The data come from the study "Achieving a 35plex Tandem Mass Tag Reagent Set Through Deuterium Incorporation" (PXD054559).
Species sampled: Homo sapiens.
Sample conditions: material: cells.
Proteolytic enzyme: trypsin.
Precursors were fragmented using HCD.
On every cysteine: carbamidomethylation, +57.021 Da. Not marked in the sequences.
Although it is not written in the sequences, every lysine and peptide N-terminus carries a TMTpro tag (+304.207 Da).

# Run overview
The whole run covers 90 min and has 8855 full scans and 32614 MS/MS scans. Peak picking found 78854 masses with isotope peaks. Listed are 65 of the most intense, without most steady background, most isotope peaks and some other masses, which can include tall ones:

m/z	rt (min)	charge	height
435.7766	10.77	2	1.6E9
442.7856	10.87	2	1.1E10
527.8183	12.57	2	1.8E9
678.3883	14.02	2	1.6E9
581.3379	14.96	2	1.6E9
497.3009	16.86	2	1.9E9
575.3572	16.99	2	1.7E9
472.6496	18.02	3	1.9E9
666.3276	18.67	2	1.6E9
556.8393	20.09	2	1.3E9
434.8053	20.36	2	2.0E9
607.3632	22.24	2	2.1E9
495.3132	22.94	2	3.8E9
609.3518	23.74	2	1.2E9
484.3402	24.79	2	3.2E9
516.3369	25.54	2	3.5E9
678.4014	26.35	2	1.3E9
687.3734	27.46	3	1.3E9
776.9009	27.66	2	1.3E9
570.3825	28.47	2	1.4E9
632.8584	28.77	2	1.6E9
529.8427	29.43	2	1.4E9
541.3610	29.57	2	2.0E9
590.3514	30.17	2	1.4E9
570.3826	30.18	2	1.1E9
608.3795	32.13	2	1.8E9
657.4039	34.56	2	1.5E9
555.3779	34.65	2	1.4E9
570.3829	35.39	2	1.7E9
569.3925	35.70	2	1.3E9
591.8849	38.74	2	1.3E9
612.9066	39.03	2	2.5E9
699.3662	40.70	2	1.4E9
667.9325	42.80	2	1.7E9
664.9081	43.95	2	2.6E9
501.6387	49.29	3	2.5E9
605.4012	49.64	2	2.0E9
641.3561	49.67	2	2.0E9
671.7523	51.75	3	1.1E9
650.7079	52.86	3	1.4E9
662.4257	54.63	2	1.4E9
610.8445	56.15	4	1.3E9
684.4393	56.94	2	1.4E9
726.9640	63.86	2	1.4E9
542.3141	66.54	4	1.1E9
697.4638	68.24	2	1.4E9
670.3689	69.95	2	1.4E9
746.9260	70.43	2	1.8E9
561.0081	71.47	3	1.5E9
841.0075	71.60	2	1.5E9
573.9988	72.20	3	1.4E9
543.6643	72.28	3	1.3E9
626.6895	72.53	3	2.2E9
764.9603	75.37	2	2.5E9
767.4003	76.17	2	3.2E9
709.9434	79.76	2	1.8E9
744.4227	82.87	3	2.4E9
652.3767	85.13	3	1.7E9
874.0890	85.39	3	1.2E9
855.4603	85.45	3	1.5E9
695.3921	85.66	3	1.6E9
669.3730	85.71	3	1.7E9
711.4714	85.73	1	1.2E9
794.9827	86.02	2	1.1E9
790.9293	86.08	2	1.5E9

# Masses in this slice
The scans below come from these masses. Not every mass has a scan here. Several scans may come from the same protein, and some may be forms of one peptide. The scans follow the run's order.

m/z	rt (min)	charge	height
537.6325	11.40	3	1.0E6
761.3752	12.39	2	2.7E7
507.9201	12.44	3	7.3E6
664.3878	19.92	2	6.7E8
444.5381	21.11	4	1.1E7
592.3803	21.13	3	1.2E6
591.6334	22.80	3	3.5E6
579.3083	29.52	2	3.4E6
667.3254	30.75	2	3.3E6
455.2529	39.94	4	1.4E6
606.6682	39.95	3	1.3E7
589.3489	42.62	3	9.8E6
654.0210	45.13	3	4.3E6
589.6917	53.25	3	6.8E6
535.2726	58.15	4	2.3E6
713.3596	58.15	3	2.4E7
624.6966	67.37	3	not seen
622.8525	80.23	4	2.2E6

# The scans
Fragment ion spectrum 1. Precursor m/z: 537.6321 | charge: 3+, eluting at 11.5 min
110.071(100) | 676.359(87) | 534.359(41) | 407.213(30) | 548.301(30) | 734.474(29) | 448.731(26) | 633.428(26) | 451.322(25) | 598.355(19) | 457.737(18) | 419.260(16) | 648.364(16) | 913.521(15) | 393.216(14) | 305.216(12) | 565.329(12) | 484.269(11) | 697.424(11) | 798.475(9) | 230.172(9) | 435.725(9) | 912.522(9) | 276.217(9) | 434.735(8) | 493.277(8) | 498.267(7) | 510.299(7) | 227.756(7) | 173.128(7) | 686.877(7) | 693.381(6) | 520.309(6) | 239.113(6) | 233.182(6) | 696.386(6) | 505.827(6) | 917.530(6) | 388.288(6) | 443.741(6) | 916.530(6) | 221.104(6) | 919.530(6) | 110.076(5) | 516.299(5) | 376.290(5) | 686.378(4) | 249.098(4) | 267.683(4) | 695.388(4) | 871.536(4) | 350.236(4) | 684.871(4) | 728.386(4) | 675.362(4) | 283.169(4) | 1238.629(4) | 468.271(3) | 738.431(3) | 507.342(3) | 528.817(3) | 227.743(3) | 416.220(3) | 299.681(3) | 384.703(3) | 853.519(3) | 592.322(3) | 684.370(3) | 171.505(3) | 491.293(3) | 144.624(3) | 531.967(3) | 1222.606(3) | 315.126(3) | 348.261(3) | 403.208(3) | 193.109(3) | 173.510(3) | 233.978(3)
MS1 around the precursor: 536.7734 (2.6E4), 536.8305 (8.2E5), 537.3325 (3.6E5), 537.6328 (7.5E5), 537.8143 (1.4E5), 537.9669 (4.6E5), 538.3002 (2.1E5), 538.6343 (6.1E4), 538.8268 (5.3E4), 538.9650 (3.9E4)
Top hit: NEQHTVM(ox)K, confident
Source protein: Eukaryotic translation initiation factor 2D (EIF2D, P41214)
Interpreted peaks: 110.07 immonium H, 221.10 internal HT-18, 239.11 internal HT, 267.68 y2-64(2+), 299.68 y2(2+), 305.22 intact tag, 407.21 b4(2+), 419.26 b1, 448.73 b5-18(2+), 451.32 y1, 457.74 b5(2+), 468.27 y5(2+), 498.27 b6-18(2+), 516.30 precursor-64(3+), 520.31 a2, 534.36 y2-64, 548.30 b2, 598.36 y2, 633.43 y3-64, 648.36 a3, 676.36 b3, 697.42 y3, 734.47 y4-64, 798.48 y4, 871.54 y5-64, 917.53 y5-18

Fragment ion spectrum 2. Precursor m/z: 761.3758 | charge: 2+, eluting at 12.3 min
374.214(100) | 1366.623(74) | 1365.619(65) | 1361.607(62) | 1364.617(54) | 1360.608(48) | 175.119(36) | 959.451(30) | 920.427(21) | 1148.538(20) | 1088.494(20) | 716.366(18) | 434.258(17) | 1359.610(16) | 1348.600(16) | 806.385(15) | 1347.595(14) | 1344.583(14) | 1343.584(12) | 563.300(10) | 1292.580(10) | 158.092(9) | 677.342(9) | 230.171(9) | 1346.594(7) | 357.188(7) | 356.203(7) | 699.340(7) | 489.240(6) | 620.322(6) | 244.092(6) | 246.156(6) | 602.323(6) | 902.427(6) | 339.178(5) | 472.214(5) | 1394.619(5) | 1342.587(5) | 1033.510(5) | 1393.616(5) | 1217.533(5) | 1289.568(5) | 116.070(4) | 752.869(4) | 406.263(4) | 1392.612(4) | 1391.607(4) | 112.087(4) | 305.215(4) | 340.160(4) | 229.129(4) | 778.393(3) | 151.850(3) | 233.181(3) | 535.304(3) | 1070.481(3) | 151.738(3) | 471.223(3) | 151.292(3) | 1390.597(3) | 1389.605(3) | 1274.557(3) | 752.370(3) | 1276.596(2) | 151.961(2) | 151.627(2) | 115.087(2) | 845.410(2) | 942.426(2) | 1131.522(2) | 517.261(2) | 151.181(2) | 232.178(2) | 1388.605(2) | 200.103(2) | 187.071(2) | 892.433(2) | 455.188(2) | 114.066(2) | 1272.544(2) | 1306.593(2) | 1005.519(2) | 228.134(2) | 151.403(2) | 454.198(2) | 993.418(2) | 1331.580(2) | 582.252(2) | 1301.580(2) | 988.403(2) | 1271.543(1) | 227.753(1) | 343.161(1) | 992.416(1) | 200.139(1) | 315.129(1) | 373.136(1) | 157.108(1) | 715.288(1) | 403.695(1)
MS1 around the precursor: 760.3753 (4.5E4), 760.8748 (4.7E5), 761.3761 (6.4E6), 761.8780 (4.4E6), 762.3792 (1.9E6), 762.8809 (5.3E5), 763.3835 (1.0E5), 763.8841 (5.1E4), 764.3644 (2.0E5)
Top hit: EEGGENLDQAR, confident
Source protein: Annexin A6 (ANXA6, P08133)
Interpreted peaks: 112.09 immonium R-17, 157.11 y1-18, 158.09 y1-17, 175.12 y1, 187.07 internal EG, 200.10 internal QA, 200.14 internal NL-28, 228.13 internal NL, 229.13 y2-17, 244.09 internal EN, 246.16 y2, 305.22 intact tag, 315.13 internal DQA, 343.16 internal NLD, 356.20 y3-18, 357.19 y3-17, 373.14 internal EGGE, 374.21 y3, 406.26 a1, 434.26 b1, 471.22 internal NLDQ, 472.21 y4-17, 489.24 y4, 535.30 a2, 563.30 b2, 602.32 y5, 620.32 b3, 677.34 b4, 699.34 y6-17, 716.37 y6, 752.37 precursor-18(2+), 752.87 precursor-17(2+), 778.39 a5, 806.39 b5, 845.41 y7, 892.43 a6, 902.43 y8, 920.43 b6, 942.43 y9-17, 959.45 y9, 1005.52 a7, 1033.51 b7, 1070.48 y10-18, 1088.49 y10, 1148.54 b8, 1276.60 b9

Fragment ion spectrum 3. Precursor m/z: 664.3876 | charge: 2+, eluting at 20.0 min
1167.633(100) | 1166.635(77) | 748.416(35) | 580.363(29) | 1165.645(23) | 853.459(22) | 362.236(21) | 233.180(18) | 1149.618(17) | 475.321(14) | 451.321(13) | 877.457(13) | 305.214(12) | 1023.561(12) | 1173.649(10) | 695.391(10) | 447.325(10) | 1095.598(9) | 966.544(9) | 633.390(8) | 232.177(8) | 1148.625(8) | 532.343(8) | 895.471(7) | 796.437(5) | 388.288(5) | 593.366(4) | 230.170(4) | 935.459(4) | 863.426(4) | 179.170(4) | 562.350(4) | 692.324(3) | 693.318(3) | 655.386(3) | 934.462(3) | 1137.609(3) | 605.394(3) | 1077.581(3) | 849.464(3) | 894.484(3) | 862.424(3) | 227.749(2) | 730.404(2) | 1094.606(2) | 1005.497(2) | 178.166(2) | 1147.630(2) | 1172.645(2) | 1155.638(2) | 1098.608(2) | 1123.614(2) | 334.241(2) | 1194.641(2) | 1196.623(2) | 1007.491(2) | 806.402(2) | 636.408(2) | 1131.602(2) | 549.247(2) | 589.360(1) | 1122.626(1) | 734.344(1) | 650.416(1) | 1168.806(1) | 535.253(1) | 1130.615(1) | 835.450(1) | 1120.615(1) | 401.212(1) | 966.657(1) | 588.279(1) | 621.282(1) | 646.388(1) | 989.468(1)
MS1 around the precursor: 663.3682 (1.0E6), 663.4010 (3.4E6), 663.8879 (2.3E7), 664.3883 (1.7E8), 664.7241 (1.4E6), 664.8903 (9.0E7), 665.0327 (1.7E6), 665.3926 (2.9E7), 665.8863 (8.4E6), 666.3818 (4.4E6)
Top hit: GIGTDEK, confident
Source protein: Annexin A6 (ANXA6, P08133) (or a close relative)
Interpreted peaks: 305.21 intact tag, 334.24 a1, 362.24 b1, 447.33 a2, 451.32 y1, 475.32 b2, 532.34 b3, 562.35 y2-18, 580.36 y2, 605.39 a4, 633.39 b4, 655.39 precursor-18(2+), 695.39 y3, 730.40 b5-18, 748.42 b5, 796.44 y4, 835.45 y5-18, 849.46 a6, 853.46 y5, 877.46 b6, 966.54 y6

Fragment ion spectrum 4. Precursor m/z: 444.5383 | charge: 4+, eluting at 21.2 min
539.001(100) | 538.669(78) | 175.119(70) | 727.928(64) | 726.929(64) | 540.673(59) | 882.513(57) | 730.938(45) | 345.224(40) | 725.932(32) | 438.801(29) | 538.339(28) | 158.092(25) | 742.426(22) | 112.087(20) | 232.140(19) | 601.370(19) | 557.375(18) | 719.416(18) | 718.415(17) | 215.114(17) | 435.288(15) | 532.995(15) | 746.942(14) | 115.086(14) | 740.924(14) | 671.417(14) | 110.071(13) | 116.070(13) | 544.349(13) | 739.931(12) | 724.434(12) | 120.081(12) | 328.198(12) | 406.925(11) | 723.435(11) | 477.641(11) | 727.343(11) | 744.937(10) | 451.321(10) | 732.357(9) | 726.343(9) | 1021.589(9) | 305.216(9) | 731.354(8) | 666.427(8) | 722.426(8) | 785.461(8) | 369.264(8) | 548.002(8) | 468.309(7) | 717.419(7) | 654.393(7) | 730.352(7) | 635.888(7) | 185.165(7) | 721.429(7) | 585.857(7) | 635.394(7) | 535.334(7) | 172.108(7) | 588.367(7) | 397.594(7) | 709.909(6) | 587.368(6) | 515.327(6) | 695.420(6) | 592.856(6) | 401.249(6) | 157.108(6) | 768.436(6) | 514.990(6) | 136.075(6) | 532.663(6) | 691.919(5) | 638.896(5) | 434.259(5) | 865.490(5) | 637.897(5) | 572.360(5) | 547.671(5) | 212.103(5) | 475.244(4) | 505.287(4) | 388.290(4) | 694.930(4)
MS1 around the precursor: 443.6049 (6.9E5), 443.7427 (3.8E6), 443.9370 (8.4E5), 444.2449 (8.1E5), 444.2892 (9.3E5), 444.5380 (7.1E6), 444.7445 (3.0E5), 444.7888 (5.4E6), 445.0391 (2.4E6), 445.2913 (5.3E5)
Top hit: KRPNNLVIGR, confident
Source protein: Ribosome production factor 2 homolog (RPF2, Q9H7B2)
Interpreted peaks: 112.09 immonium R-17, 157.11 y1-18, 158.09 y1-17, 175.12 y1, 215.11 y2-17, 232.14 y2, 305.22 intact tag, 328.20 y3-17, 345.22 y3, 369.26 b1(2+), 406.93 b5(3+), 438.80 b2-17(2+), 477.64 b7(3+), 544.35 b4-17(2+), 557.38 y5, 601.37 b5-17(2+), 654.39 y6-17, 666.43 b6(2+), 671.42 y6, 768.44 y7-17, 785.46 y7, 865.49 y8-17, 882.51 y8, 1021.59 y9-17

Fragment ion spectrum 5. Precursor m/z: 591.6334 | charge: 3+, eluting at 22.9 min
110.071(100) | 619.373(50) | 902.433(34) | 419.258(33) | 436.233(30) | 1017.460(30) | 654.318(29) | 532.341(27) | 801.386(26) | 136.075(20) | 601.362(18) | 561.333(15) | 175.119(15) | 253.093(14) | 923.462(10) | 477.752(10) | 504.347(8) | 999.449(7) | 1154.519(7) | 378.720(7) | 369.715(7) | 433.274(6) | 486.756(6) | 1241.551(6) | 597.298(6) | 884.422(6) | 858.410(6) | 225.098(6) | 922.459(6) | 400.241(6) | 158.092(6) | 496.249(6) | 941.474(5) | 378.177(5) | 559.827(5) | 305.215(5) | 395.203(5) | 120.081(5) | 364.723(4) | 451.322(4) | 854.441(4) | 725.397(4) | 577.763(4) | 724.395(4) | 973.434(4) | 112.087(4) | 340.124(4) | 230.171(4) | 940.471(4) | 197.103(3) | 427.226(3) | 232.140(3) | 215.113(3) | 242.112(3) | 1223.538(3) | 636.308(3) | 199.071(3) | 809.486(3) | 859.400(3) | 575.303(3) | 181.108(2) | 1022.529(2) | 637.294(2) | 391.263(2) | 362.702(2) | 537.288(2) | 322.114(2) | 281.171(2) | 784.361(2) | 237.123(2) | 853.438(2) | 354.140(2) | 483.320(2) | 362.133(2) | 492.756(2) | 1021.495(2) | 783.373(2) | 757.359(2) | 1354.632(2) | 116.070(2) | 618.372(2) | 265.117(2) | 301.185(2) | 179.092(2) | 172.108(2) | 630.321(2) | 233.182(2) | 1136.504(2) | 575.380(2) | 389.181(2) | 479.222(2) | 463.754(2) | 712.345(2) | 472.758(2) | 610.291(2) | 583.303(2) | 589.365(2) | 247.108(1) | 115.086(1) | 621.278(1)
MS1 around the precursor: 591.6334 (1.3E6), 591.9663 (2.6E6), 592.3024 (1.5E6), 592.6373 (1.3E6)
Top hit: NISHDTFGTTYGR, confident
Source protein: Ribosome production factor 2 homolog (RPF2, Q9H7B2)
Interpreted peaks: 110.07 immonium H, 112.09 immonium R-17, 120.08 immonium F, 136.08 immonium Y, 158.09 y1-17, 175.12 y1, 197.10 internal SH-28, 215.11 y2-17, 225.10 internal SH, 232.14 y2, 237.12 internal TY-28, 247.11 internal TY-18, 253.09 internal HD, 265.12 internal TY, 305.22 intact tag, 322.11 internal SHD-18, 340.12 internal SHD, 354.14 internal HDT, 369.72 b4-18(2+), 378.18 y3-17, 378.72 b4(2+), 391.26 a1, 395.20 y3, 419.26 b1, 427.23 b5-18(2+), 436.23 b5(2+), 477.75 b6-18(2+), 479.22 y4-17, 486.76 b6(2+), 496.25 y4, 504.35 a2, 532.34 b2, 577.76 y10(2+), 597.30 y5, 601.36 b3-18, 619.37 b3, 621.28 y11(2+), 630.32 b9-18(2+), 636.31 y6-18, 637.29 y6-17, 654.32 y6, 783.37 y7-18, 784.36 y7-17, 801.39 y7, 853.44 b5-18, 884.42 y8-18, 902.43 y8, 999.45 y9-18, 1017.46 y9, 1136.50 y10-18, 1154.52 y10, 1223.54 y11-18, 1241.55 y11, 1354.63 y12

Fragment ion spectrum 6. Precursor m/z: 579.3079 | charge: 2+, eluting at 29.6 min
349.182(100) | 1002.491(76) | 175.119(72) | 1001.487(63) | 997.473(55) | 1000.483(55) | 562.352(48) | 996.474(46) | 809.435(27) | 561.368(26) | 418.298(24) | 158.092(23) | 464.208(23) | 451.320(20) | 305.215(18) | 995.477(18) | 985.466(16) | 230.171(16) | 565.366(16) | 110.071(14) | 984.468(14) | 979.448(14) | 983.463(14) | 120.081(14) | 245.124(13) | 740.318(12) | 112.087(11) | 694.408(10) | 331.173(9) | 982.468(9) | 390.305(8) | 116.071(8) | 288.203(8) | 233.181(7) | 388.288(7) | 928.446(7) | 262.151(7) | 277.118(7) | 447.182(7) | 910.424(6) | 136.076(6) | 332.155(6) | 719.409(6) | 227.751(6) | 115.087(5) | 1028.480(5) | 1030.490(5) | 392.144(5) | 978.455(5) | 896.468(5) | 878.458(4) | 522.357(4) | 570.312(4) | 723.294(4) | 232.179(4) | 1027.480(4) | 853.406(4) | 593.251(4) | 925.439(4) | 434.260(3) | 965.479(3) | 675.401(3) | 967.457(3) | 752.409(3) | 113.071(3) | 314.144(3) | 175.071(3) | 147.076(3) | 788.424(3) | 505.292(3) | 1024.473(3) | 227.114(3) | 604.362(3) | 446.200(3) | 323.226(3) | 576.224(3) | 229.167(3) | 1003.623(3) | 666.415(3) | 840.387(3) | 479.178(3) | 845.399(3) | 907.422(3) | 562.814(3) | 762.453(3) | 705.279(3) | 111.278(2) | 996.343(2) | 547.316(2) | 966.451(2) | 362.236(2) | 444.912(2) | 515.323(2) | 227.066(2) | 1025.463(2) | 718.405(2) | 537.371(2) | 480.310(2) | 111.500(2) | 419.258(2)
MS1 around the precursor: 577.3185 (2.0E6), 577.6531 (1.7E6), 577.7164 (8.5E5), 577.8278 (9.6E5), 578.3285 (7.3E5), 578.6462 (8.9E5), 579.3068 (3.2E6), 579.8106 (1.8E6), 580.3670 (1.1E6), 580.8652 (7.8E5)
Top hit: LFEDSSR, confident
Source protein: Citron Rho-interacting kinase (CIT, O14578)
Interpreted peaks: 112.09 immonium R-17, 120.08 immonium F, 158.09 y1-17, 175.12 y1, 245.12 y2-17, 262.15 y2, 305.22 intact tag, 331.17 y3-18, 332.16 y3-17, 349.18 y3, 390.31 a1, 392.14 internal FED, 418.30 b1, 446.20 y4-18, 447.18 y4-17, 464.21 y4, 479.18 internal FEDS, 537.37 a2, 565.37 b2, 576.22 y5-17, 593.25 y5, 666.42 a3, 694.41 b3, 723.29 y6-17, 740.32 y6, 809.44 b4, 878.46 b5-18, 896.47 b5, 965.48 b6-18

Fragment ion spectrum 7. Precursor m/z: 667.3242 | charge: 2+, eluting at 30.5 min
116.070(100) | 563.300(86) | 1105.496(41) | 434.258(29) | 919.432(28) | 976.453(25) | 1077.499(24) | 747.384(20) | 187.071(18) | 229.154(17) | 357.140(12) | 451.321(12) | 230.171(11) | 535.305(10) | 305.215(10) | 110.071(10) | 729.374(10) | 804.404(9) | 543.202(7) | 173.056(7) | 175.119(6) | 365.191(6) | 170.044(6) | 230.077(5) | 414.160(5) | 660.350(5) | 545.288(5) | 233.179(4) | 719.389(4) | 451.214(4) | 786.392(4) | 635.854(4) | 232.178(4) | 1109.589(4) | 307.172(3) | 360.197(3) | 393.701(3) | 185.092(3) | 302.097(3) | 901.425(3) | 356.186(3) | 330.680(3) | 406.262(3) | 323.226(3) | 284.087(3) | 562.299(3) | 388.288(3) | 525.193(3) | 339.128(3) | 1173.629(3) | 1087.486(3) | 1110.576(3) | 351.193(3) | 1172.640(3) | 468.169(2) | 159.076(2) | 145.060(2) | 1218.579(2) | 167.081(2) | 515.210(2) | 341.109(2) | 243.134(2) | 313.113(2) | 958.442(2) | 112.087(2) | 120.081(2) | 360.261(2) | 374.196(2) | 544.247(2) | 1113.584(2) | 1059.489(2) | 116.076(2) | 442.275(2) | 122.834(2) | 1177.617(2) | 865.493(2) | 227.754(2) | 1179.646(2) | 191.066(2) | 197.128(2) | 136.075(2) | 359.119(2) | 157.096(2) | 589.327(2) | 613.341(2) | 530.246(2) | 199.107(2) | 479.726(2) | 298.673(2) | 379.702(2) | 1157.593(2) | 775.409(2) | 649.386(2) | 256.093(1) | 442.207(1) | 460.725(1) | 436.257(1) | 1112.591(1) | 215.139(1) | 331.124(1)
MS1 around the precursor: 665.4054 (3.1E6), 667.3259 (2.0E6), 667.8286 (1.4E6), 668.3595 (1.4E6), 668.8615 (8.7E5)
Top hit: EEPSGDGELP, confident
Source protein: Transcription factor AP-4 (TFAP4, Q01664)
Interpreted peaks: 116.07 y1, 145.06 internal SG, 157.10 internal PS-28, 159.08 internal GE-28, 167.08 internal PS-18, 173.06 internal GD, 185.09 internal PS, 187.07 internal GE, 215.14 internal EL-28, 229.15 y2, 230.08 internal GDG, 243.13 internal EL, 284.09 internal DGE-18, 302.10 internal DGE, 305.22 intact tag, 357.14 internal PSGD, 359.12 internal GDGE, 406.26 a1, 414.16 internal PSGDG, 434.26 b1, 530.25 y5, 535.31 a2, 543.20 internal PSGDGE, 545.29 b2-18, 563.30 b2, 660.35 b3, 719.39 a4, 729.37 b4-18, 747.38 b4, 786.39 b5-18, 804.40 b5, 901.43 b6-18, 919.43 b6, 958.44 b7-18, 976.45 b7, 1077.50 a8, 1087.49 b8-18, 1105.50 b8, 1218.58 b9

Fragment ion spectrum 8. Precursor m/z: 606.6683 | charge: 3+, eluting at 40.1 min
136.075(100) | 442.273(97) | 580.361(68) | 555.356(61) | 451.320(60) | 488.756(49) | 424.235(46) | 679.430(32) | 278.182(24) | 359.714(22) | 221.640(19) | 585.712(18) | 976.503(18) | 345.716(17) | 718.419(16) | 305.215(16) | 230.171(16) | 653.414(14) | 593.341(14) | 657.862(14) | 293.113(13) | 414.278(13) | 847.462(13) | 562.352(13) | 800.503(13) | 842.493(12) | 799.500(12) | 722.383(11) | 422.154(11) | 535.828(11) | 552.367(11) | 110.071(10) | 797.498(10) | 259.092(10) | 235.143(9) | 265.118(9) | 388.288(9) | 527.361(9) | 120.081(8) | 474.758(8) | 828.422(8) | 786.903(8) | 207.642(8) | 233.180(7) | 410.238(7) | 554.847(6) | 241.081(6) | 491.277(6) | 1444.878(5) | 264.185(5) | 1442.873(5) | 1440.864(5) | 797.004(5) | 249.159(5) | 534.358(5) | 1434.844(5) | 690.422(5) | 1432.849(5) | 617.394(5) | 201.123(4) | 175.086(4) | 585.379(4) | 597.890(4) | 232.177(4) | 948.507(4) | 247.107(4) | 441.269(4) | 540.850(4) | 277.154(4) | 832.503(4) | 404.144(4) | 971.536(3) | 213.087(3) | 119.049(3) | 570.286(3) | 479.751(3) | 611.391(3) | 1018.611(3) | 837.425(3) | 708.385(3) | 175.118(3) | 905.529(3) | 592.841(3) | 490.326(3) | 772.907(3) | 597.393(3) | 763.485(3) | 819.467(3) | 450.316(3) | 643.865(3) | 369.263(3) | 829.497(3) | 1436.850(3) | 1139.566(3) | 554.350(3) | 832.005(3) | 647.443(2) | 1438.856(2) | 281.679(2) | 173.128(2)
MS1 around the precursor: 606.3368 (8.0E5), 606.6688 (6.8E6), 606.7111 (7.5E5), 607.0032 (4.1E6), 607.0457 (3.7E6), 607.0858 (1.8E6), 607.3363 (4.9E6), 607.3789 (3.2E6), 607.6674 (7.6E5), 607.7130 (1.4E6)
Top hit: HLYEEYVEK, confident
Source protein: Bromodomain-containing protein 7 (BRD7, Q9NPI1)
Interpreted peaks: 110.07 immonium H, 136.08 immonium Y, 221.64 b1(2+), 241.08 internal EE-18, 249.16 internal LY-28, 259.09 internal EE, 265.12 internal YE-28, 277.15 internal LY, 278.18 b2(2+), 281.68 y2-18(2+), 293.11 internal YE, 305.22 intact tag, 359.71 b3(2+), 404.14 internal YEE-18, 414.28 a1, 422.15 internal YEE, 424.24 b4(2+), 442.27 b1, 451.32 y1, 479.75 b5-18(2+), 488.76 b5(2+), 527.36 a2, 555.36 b2, 562.35 y2-18, 570.29 b6(2+), 580.36 y2, 679.43 y3, 690.42 a3, 718.42 b3, 819.47 a4, 842.49 y4, 847.46 b4, 948.51 a5, 971.54 y5, 976.50 b5, 1139.57 b6

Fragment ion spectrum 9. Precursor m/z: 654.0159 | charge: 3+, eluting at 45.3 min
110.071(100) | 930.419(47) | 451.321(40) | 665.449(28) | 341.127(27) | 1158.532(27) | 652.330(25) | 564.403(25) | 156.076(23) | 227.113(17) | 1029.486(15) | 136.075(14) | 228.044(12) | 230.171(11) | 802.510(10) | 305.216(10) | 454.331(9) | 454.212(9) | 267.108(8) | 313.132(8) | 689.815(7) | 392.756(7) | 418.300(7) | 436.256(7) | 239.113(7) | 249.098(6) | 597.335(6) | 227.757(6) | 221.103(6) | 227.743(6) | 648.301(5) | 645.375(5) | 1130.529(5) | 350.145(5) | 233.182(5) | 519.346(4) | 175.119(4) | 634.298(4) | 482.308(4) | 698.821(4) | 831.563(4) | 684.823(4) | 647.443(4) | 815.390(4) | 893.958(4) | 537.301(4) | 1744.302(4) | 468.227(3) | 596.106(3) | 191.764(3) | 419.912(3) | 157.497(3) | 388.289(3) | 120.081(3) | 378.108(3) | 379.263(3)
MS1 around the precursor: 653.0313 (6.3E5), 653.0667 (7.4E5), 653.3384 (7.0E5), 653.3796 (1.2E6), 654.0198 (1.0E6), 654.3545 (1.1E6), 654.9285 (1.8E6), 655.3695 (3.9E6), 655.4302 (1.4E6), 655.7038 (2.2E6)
Top hit: MTN(deam)YDVEHTIK, confident
Source protein: Annexin A6 (ANXA6, P08133)
Interpreted peaks: 110.07 immonium H, 136.08 immonium Y, 221.10 internal HT-18, 239.11 internal HT, 249.10 internal EH-18, 267.11 internal EH, 305.22 intact tag, 392.76 y4-18(2+), 436.26 b1, 451.32 y1, 537.30 b2, 564.40 y2, 647.44 y3-18, 648.30 b8(2+), 652.33 b3, 665.45 y3, 689.82 b9-18(2+), 698.82 b9(2+), 802.51 y4, 815.39 b4, 930.42 b5, 1029.49 b6, 1130.53 a7, 1158.53 b7

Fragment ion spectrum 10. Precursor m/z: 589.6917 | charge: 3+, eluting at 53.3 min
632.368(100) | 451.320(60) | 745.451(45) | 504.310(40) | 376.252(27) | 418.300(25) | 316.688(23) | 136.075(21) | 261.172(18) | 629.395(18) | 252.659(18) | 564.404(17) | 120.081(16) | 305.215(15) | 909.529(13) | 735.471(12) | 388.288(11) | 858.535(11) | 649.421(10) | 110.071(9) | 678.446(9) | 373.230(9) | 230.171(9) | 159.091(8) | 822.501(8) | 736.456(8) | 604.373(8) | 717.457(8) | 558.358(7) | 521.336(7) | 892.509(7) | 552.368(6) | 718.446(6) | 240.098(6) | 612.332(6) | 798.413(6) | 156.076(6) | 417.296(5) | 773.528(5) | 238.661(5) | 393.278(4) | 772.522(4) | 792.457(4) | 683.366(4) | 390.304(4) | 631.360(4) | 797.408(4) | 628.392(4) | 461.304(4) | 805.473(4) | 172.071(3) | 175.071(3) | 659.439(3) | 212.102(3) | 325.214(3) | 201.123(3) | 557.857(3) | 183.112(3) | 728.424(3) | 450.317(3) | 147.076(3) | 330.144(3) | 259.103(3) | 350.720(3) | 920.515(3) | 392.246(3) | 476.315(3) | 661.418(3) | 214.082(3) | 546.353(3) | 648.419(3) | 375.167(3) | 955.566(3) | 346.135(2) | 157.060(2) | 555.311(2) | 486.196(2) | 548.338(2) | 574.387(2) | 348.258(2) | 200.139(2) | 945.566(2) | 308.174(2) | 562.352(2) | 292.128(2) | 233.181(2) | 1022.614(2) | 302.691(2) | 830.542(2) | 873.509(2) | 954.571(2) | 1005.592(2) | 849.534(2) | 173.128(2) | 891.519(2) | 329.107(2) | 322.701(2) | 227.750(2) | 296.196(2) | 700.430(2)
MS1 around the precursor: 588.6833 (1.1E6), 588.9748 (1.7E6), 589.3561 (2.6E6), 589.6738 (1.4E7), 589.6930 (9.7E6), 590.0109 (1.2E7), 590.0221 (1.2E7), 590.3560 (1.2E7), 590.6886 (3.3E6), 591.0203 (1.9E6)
Top hit: AQQLLSSGNLK, confident
Source protein: Lysine-specific demethylase 5B (KDM5B, Q9UGL1)
Interpreted peaks: 147.08 internal SS-28, 157.06 internal SS-18, 172.07 internal GN, 173.13 internal LS-28, 175.07 internal SS, 183.11 internal LS-18, 201.12 internal LS, 259.10 internal SGN, 305.22 intact tag, 346.14 internal SSGN, 348.26 a1, 376.25 b1, 451.32 y1, 476.32 a2, 504.31 b2, 564.40 y2, 604.37 a3, 632.37 b3, 661.42 y3-17, 678.45 y3, 717.46 y4-18, 718.45 y4-17, 728.42 b4-17, 735.47 y4, 745.45 b4, 805.47 y5-17, 822.50 y5, 830.54 a5, 858.54 b5, 891.52 y6-18, 892.51 y6-17, 909.53 y6, 945.57 b6, 1005.59 y7-17, 1022.61 y7

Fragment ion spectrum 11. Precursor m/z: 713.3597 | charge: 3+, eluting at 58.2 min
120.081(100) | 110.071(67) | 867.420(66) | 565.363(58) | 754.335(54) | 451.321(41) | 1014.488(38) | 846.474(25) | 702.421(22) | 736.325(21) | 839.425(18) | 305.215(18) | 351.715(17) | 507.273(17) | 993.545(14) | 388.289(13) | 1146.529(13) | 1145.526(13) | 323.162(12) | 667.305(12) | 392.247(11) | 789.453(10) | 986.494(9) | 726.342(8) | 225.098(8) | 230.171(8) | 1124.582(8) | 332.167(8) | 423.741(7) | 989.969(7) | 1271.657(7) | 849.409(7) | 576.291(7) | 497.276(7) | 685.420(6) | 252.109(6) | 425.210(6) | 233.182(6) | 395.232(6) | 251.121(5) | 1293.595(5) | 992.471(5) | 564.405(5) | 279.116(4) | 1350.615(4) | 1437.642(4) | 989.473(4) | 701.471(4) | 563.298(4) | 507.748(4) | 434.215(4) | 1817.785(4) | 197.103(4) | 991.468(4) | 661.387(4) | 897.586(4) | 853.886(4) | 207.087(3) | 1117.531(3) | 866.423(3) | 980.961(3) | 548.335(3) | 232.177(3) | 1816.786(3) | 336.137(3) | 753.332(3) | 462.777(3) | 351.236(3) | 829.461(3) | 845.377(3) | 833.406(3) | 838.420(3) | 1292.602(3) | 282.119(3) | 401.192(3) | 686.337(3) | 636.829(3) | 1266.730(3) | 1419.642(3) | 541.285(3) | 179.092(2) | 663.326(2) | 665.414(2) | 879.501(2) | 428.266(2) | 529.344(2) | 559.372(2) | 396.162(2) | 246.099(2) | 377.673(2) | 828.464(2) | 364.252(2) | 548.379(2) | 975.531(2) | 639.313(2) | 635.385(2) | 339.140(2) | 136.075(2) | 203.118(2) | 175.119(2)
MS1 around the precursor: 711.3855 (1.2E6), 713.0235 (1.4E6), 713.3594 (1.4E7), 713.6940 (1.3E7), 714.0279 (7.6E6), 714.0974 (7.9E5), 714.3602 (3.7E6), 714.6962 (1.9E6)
Top hit: SDCSLFMFGSHNK, confident
Source protein: Ribosome production factor 2 homolog (RPF2, Q9H7B2)
Interpreted peaks: 110.07 immonium H, 120.08 immonium F, 197.10 internal SH-28, 207.09 internal SH-18, 225.10 internal SH, 251.12 internal FM-28, 252.11 internal HN, 279.12 internal FM, 282.12 internal GSH, 305.22 intact tag, 336.14 internal MFG, 339.14 internal SHN, 351.72 y3(2+), 364.25 a1, 392.25 b1, 395.23 y4(2+), 396.16 internal GSHN, 423.74 y5(2+), 451.32 y1, 497.28 y6(2+), 507.27 b2, 548.34 y2-17, 565.36 y2, 639.31 a3, 667.31 b3, 702.42 y3, 726.34 a4, 736.33 b4-18, 754.34 b4, 789.45 y4, 828.46 y5-18, 839.43 a5, 846.47 y5, 849.41 b5-18, 867.42 b5, 975.53 y6-18, 986.49 a6, 993.55 y6, 1014.49 b6, 1117.53 a7, 1124.58 y7, 1145.53 b7, 1146.53 b7 isotope, 1271.66 y8, 1292.60 b8

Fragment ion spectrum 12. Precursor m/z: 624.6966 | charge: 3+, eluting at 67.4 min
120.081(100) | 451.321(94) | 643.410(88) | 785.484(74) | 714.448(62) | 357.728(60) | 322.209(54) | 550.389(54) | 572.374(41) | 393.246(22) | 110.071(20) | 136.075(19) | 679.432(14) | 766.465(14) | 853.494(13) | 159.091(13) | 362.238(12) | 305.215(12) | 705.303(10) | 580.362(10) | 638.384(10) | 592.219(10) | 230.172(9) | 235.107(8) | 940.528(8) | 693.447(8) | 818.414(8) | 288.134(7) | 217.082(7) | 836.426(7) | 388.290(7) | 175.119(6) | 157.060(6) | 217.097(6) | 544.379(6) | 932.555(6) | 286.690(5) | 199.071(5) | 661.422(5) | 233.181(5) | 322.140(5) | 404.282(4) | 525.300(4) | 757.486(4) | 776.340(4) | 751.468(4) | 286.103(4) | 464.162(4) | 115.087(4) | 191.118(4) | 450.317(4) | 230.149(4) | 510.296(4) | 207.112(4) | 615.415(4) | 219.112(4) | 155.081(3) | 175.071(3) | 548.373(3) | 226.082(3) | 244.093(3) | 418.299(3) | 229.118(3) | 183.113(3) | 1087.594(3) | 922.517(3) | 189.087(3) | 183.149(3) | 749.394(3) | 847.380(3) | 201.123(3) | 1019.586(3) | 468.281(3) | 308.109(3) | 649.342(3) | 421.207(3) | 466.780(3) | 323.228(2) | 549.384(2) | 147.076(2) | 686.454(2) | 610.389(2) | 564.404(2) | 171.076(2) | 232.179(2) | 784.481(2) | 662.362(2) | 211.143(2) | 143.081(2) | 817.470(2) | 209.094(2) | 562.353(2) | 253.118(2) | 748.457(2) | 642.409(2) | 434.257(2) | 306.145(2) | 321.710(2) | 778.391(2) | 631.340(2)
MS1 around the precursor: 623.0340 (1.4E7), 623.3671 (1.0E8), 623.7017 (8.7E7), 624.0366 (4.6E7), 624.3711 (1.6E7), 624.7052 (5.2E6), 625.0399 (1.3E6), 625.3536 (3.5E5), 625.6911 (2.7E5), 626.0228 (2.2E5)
Top hit: GPLAAAFSSSEVK, confident
Source protein: Centromere/kinetochore protein zw10 homolog (ZW10, O43264)
Interpreted peaks: 115.09 internal AA-28, 120.08 immonium F, 143.08 internal AA, 147.08 internal SS-28, 157.06 internal SS-18, 175.07 internal SS, 183.15 internal PL-28, 189.09 internal SE-28, 191.12 internal AF-28, 199.07 internal SE-18, 201.12 internal EV-28, 207.11 internal FS-28, 211.14 internal PL, 217.08 internal SE, 217.10 internal FS-18, 219.11 internal AF, 229.12 internal EV, 235.11 internal FS, 288.13 internal AFS-18, 305.22 intact tag, 306.15 internal AFS, 322.14 internal FSS, 362.24 b1, 451.32 y1, 544.38 a3, 550.39 y2, 572.37 b3, 615.42 a4, 643.41 b4, 661.42 y3-18, 679.43 y3, 686.45 a5, 714.45 b5, 748.46 y4-18, 757.49 a6, 766.47 y4, 785.48 b6, 853.49 y5, 922.52 y6-18, 932.56 b7, 940.53 y6, 1019.59 b8, 1087.59 y7

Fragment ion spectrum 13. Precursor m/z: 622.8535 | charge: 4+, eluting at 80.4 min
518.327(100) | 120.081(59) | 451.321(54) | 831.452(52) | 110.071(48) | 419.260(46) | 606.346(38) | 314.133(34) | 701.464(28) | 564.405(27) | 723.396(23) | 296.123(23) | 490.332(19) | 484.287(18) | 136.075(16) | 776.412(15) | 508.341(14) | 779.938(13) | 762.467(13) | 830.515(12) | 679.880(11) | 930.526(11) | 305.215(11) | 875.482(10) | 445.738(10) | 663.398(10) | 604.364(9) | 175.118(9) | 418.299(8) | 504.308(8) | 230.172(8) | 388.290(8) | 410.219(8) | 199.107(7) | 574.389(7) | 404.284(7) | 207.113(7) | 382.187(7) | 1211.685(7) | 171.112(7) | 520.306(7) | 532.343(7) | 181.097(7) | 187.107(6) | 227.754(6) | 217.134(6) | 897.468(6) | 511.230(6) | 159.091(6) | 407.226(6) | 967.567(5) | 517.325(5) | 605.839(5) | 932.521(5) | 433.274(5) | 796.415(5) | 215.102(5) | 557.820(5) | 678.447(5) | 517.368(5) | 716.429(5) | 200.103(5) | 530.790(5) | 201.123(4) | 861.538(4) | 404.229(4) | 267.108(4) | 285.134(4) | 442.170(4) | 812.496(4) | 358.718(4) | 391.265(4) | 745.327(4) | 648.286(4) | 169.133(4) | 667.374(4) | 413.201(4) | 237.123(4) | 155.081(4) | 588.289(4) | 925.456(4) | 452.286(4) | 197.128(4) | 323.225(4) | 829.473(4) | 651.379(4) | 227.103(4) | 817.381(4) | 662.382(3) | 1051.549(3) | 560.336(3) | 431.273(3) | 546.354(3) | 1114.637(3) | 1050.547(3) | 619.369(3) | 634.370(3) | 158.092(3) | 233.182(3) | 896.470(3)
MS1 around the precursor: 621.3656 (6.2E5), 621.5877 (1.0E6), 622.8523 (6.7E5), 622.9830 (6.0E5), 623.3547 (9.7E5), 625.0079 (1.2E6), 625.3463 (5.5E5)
Top hit: NVPTDVLSFPFHEHLK, confident
Source protein: Endoribonuclease YbeY (YBEY, P58557)
Interpreted peaks: 110.07 immonium H, 120.08 immonium F, 169.13 internal VP-28, 171.11 internal PT-28, 181.10 internal PT-18, 187.11 internal DV-28, 197.13 internal VP, 199.11 internal PT, 201.12 internal LS, 215.10 internal DV, 267.11 internal HE, 285.13 internal FH, 296.12 internal PTD-18, 305.22 intact tag, 314.13 internal PTD, 382.19 internal PFH, 391.27 a1, 413.20 internal VPTD, 419.26 b1, 451.32 y1, 484.29 y5(2+), 490.33 a2, 511.23 internal PFHE, 518.33 b2, 557.82 y6(2+), 564.41 y2, 606.35 y7(2+), 648.29 internal PFHEH, 679.88 y8(2+), 701.46 y3, 716.43 b4, 723.40 y9(2+), 779.94 y10(2+), 812.50 y4-18, 829.47 y11(2+), 830.52 y4, 831.45 b5, 930.53 b6, 967.57 y5, 1114.64 y6, 1211.69 y7

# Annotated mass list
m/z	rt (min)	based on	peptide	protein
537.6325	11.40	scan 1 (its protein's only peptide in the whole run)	NEQHTVM(ox)K	EIF2D (rests on one peptide)
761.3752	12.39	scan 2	EEGGENLDQAR	ANXA6
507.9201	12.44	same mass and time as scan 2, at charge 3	EEGGENLDQAR	ANXA6
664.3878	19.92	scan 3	GIGTDEK	ANXA6 (or a close relative)
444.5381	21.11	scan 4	KRPNNLVIGR	RPF2
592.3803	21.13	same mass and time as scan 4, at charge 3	KRPNNLVIGR	RPF2
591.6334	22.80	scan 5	NISHDTFGTTYGR	RPF2
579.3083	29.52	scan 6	LFEDSSR	CIT
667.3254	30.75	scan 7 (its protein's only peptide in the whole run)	EEPSGDGELP	TFAP4 (rests on one peptide)
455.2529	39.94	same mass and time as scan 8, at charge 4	HLYEEYVEK	BRD7
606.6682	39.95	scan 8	HLYEEYVEK	BRD7
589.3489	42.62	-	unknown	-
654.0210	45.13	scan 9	MTN(deam)YDVEHTIK	ANXA6
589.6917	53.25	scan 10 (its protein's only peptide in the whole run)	AQQLLSSGNLK	KDM5B (rests on one peptide)
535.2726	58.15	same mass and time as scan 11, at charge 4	SDCSLFMFGSHNK	RPF2
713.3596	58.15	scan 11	SDCSLFMFGSHNK	RPF2
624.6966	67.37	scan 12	GPLAAAFSSSEVK	ZW10
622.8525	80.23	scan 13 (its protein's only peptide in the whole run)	NVPTDVLSFPFHEHLK	YBEY (rests on one peptide)

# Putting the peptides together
- Scans 2, 3 and 9: 3 peptides of Annexin A6 (ANXA6, P08133). These scans cover residues 107-113, 510-520 and 569-579 of its 673 residues. 1 of the peptides could also come from a close relative.
- Scans 4, 5 and 11: 3 peptides of Ribosome production factor 2 homolog (RPF2, Q9H7B2). These scans cover residues 85-107 and 253-265 of its 306 residues.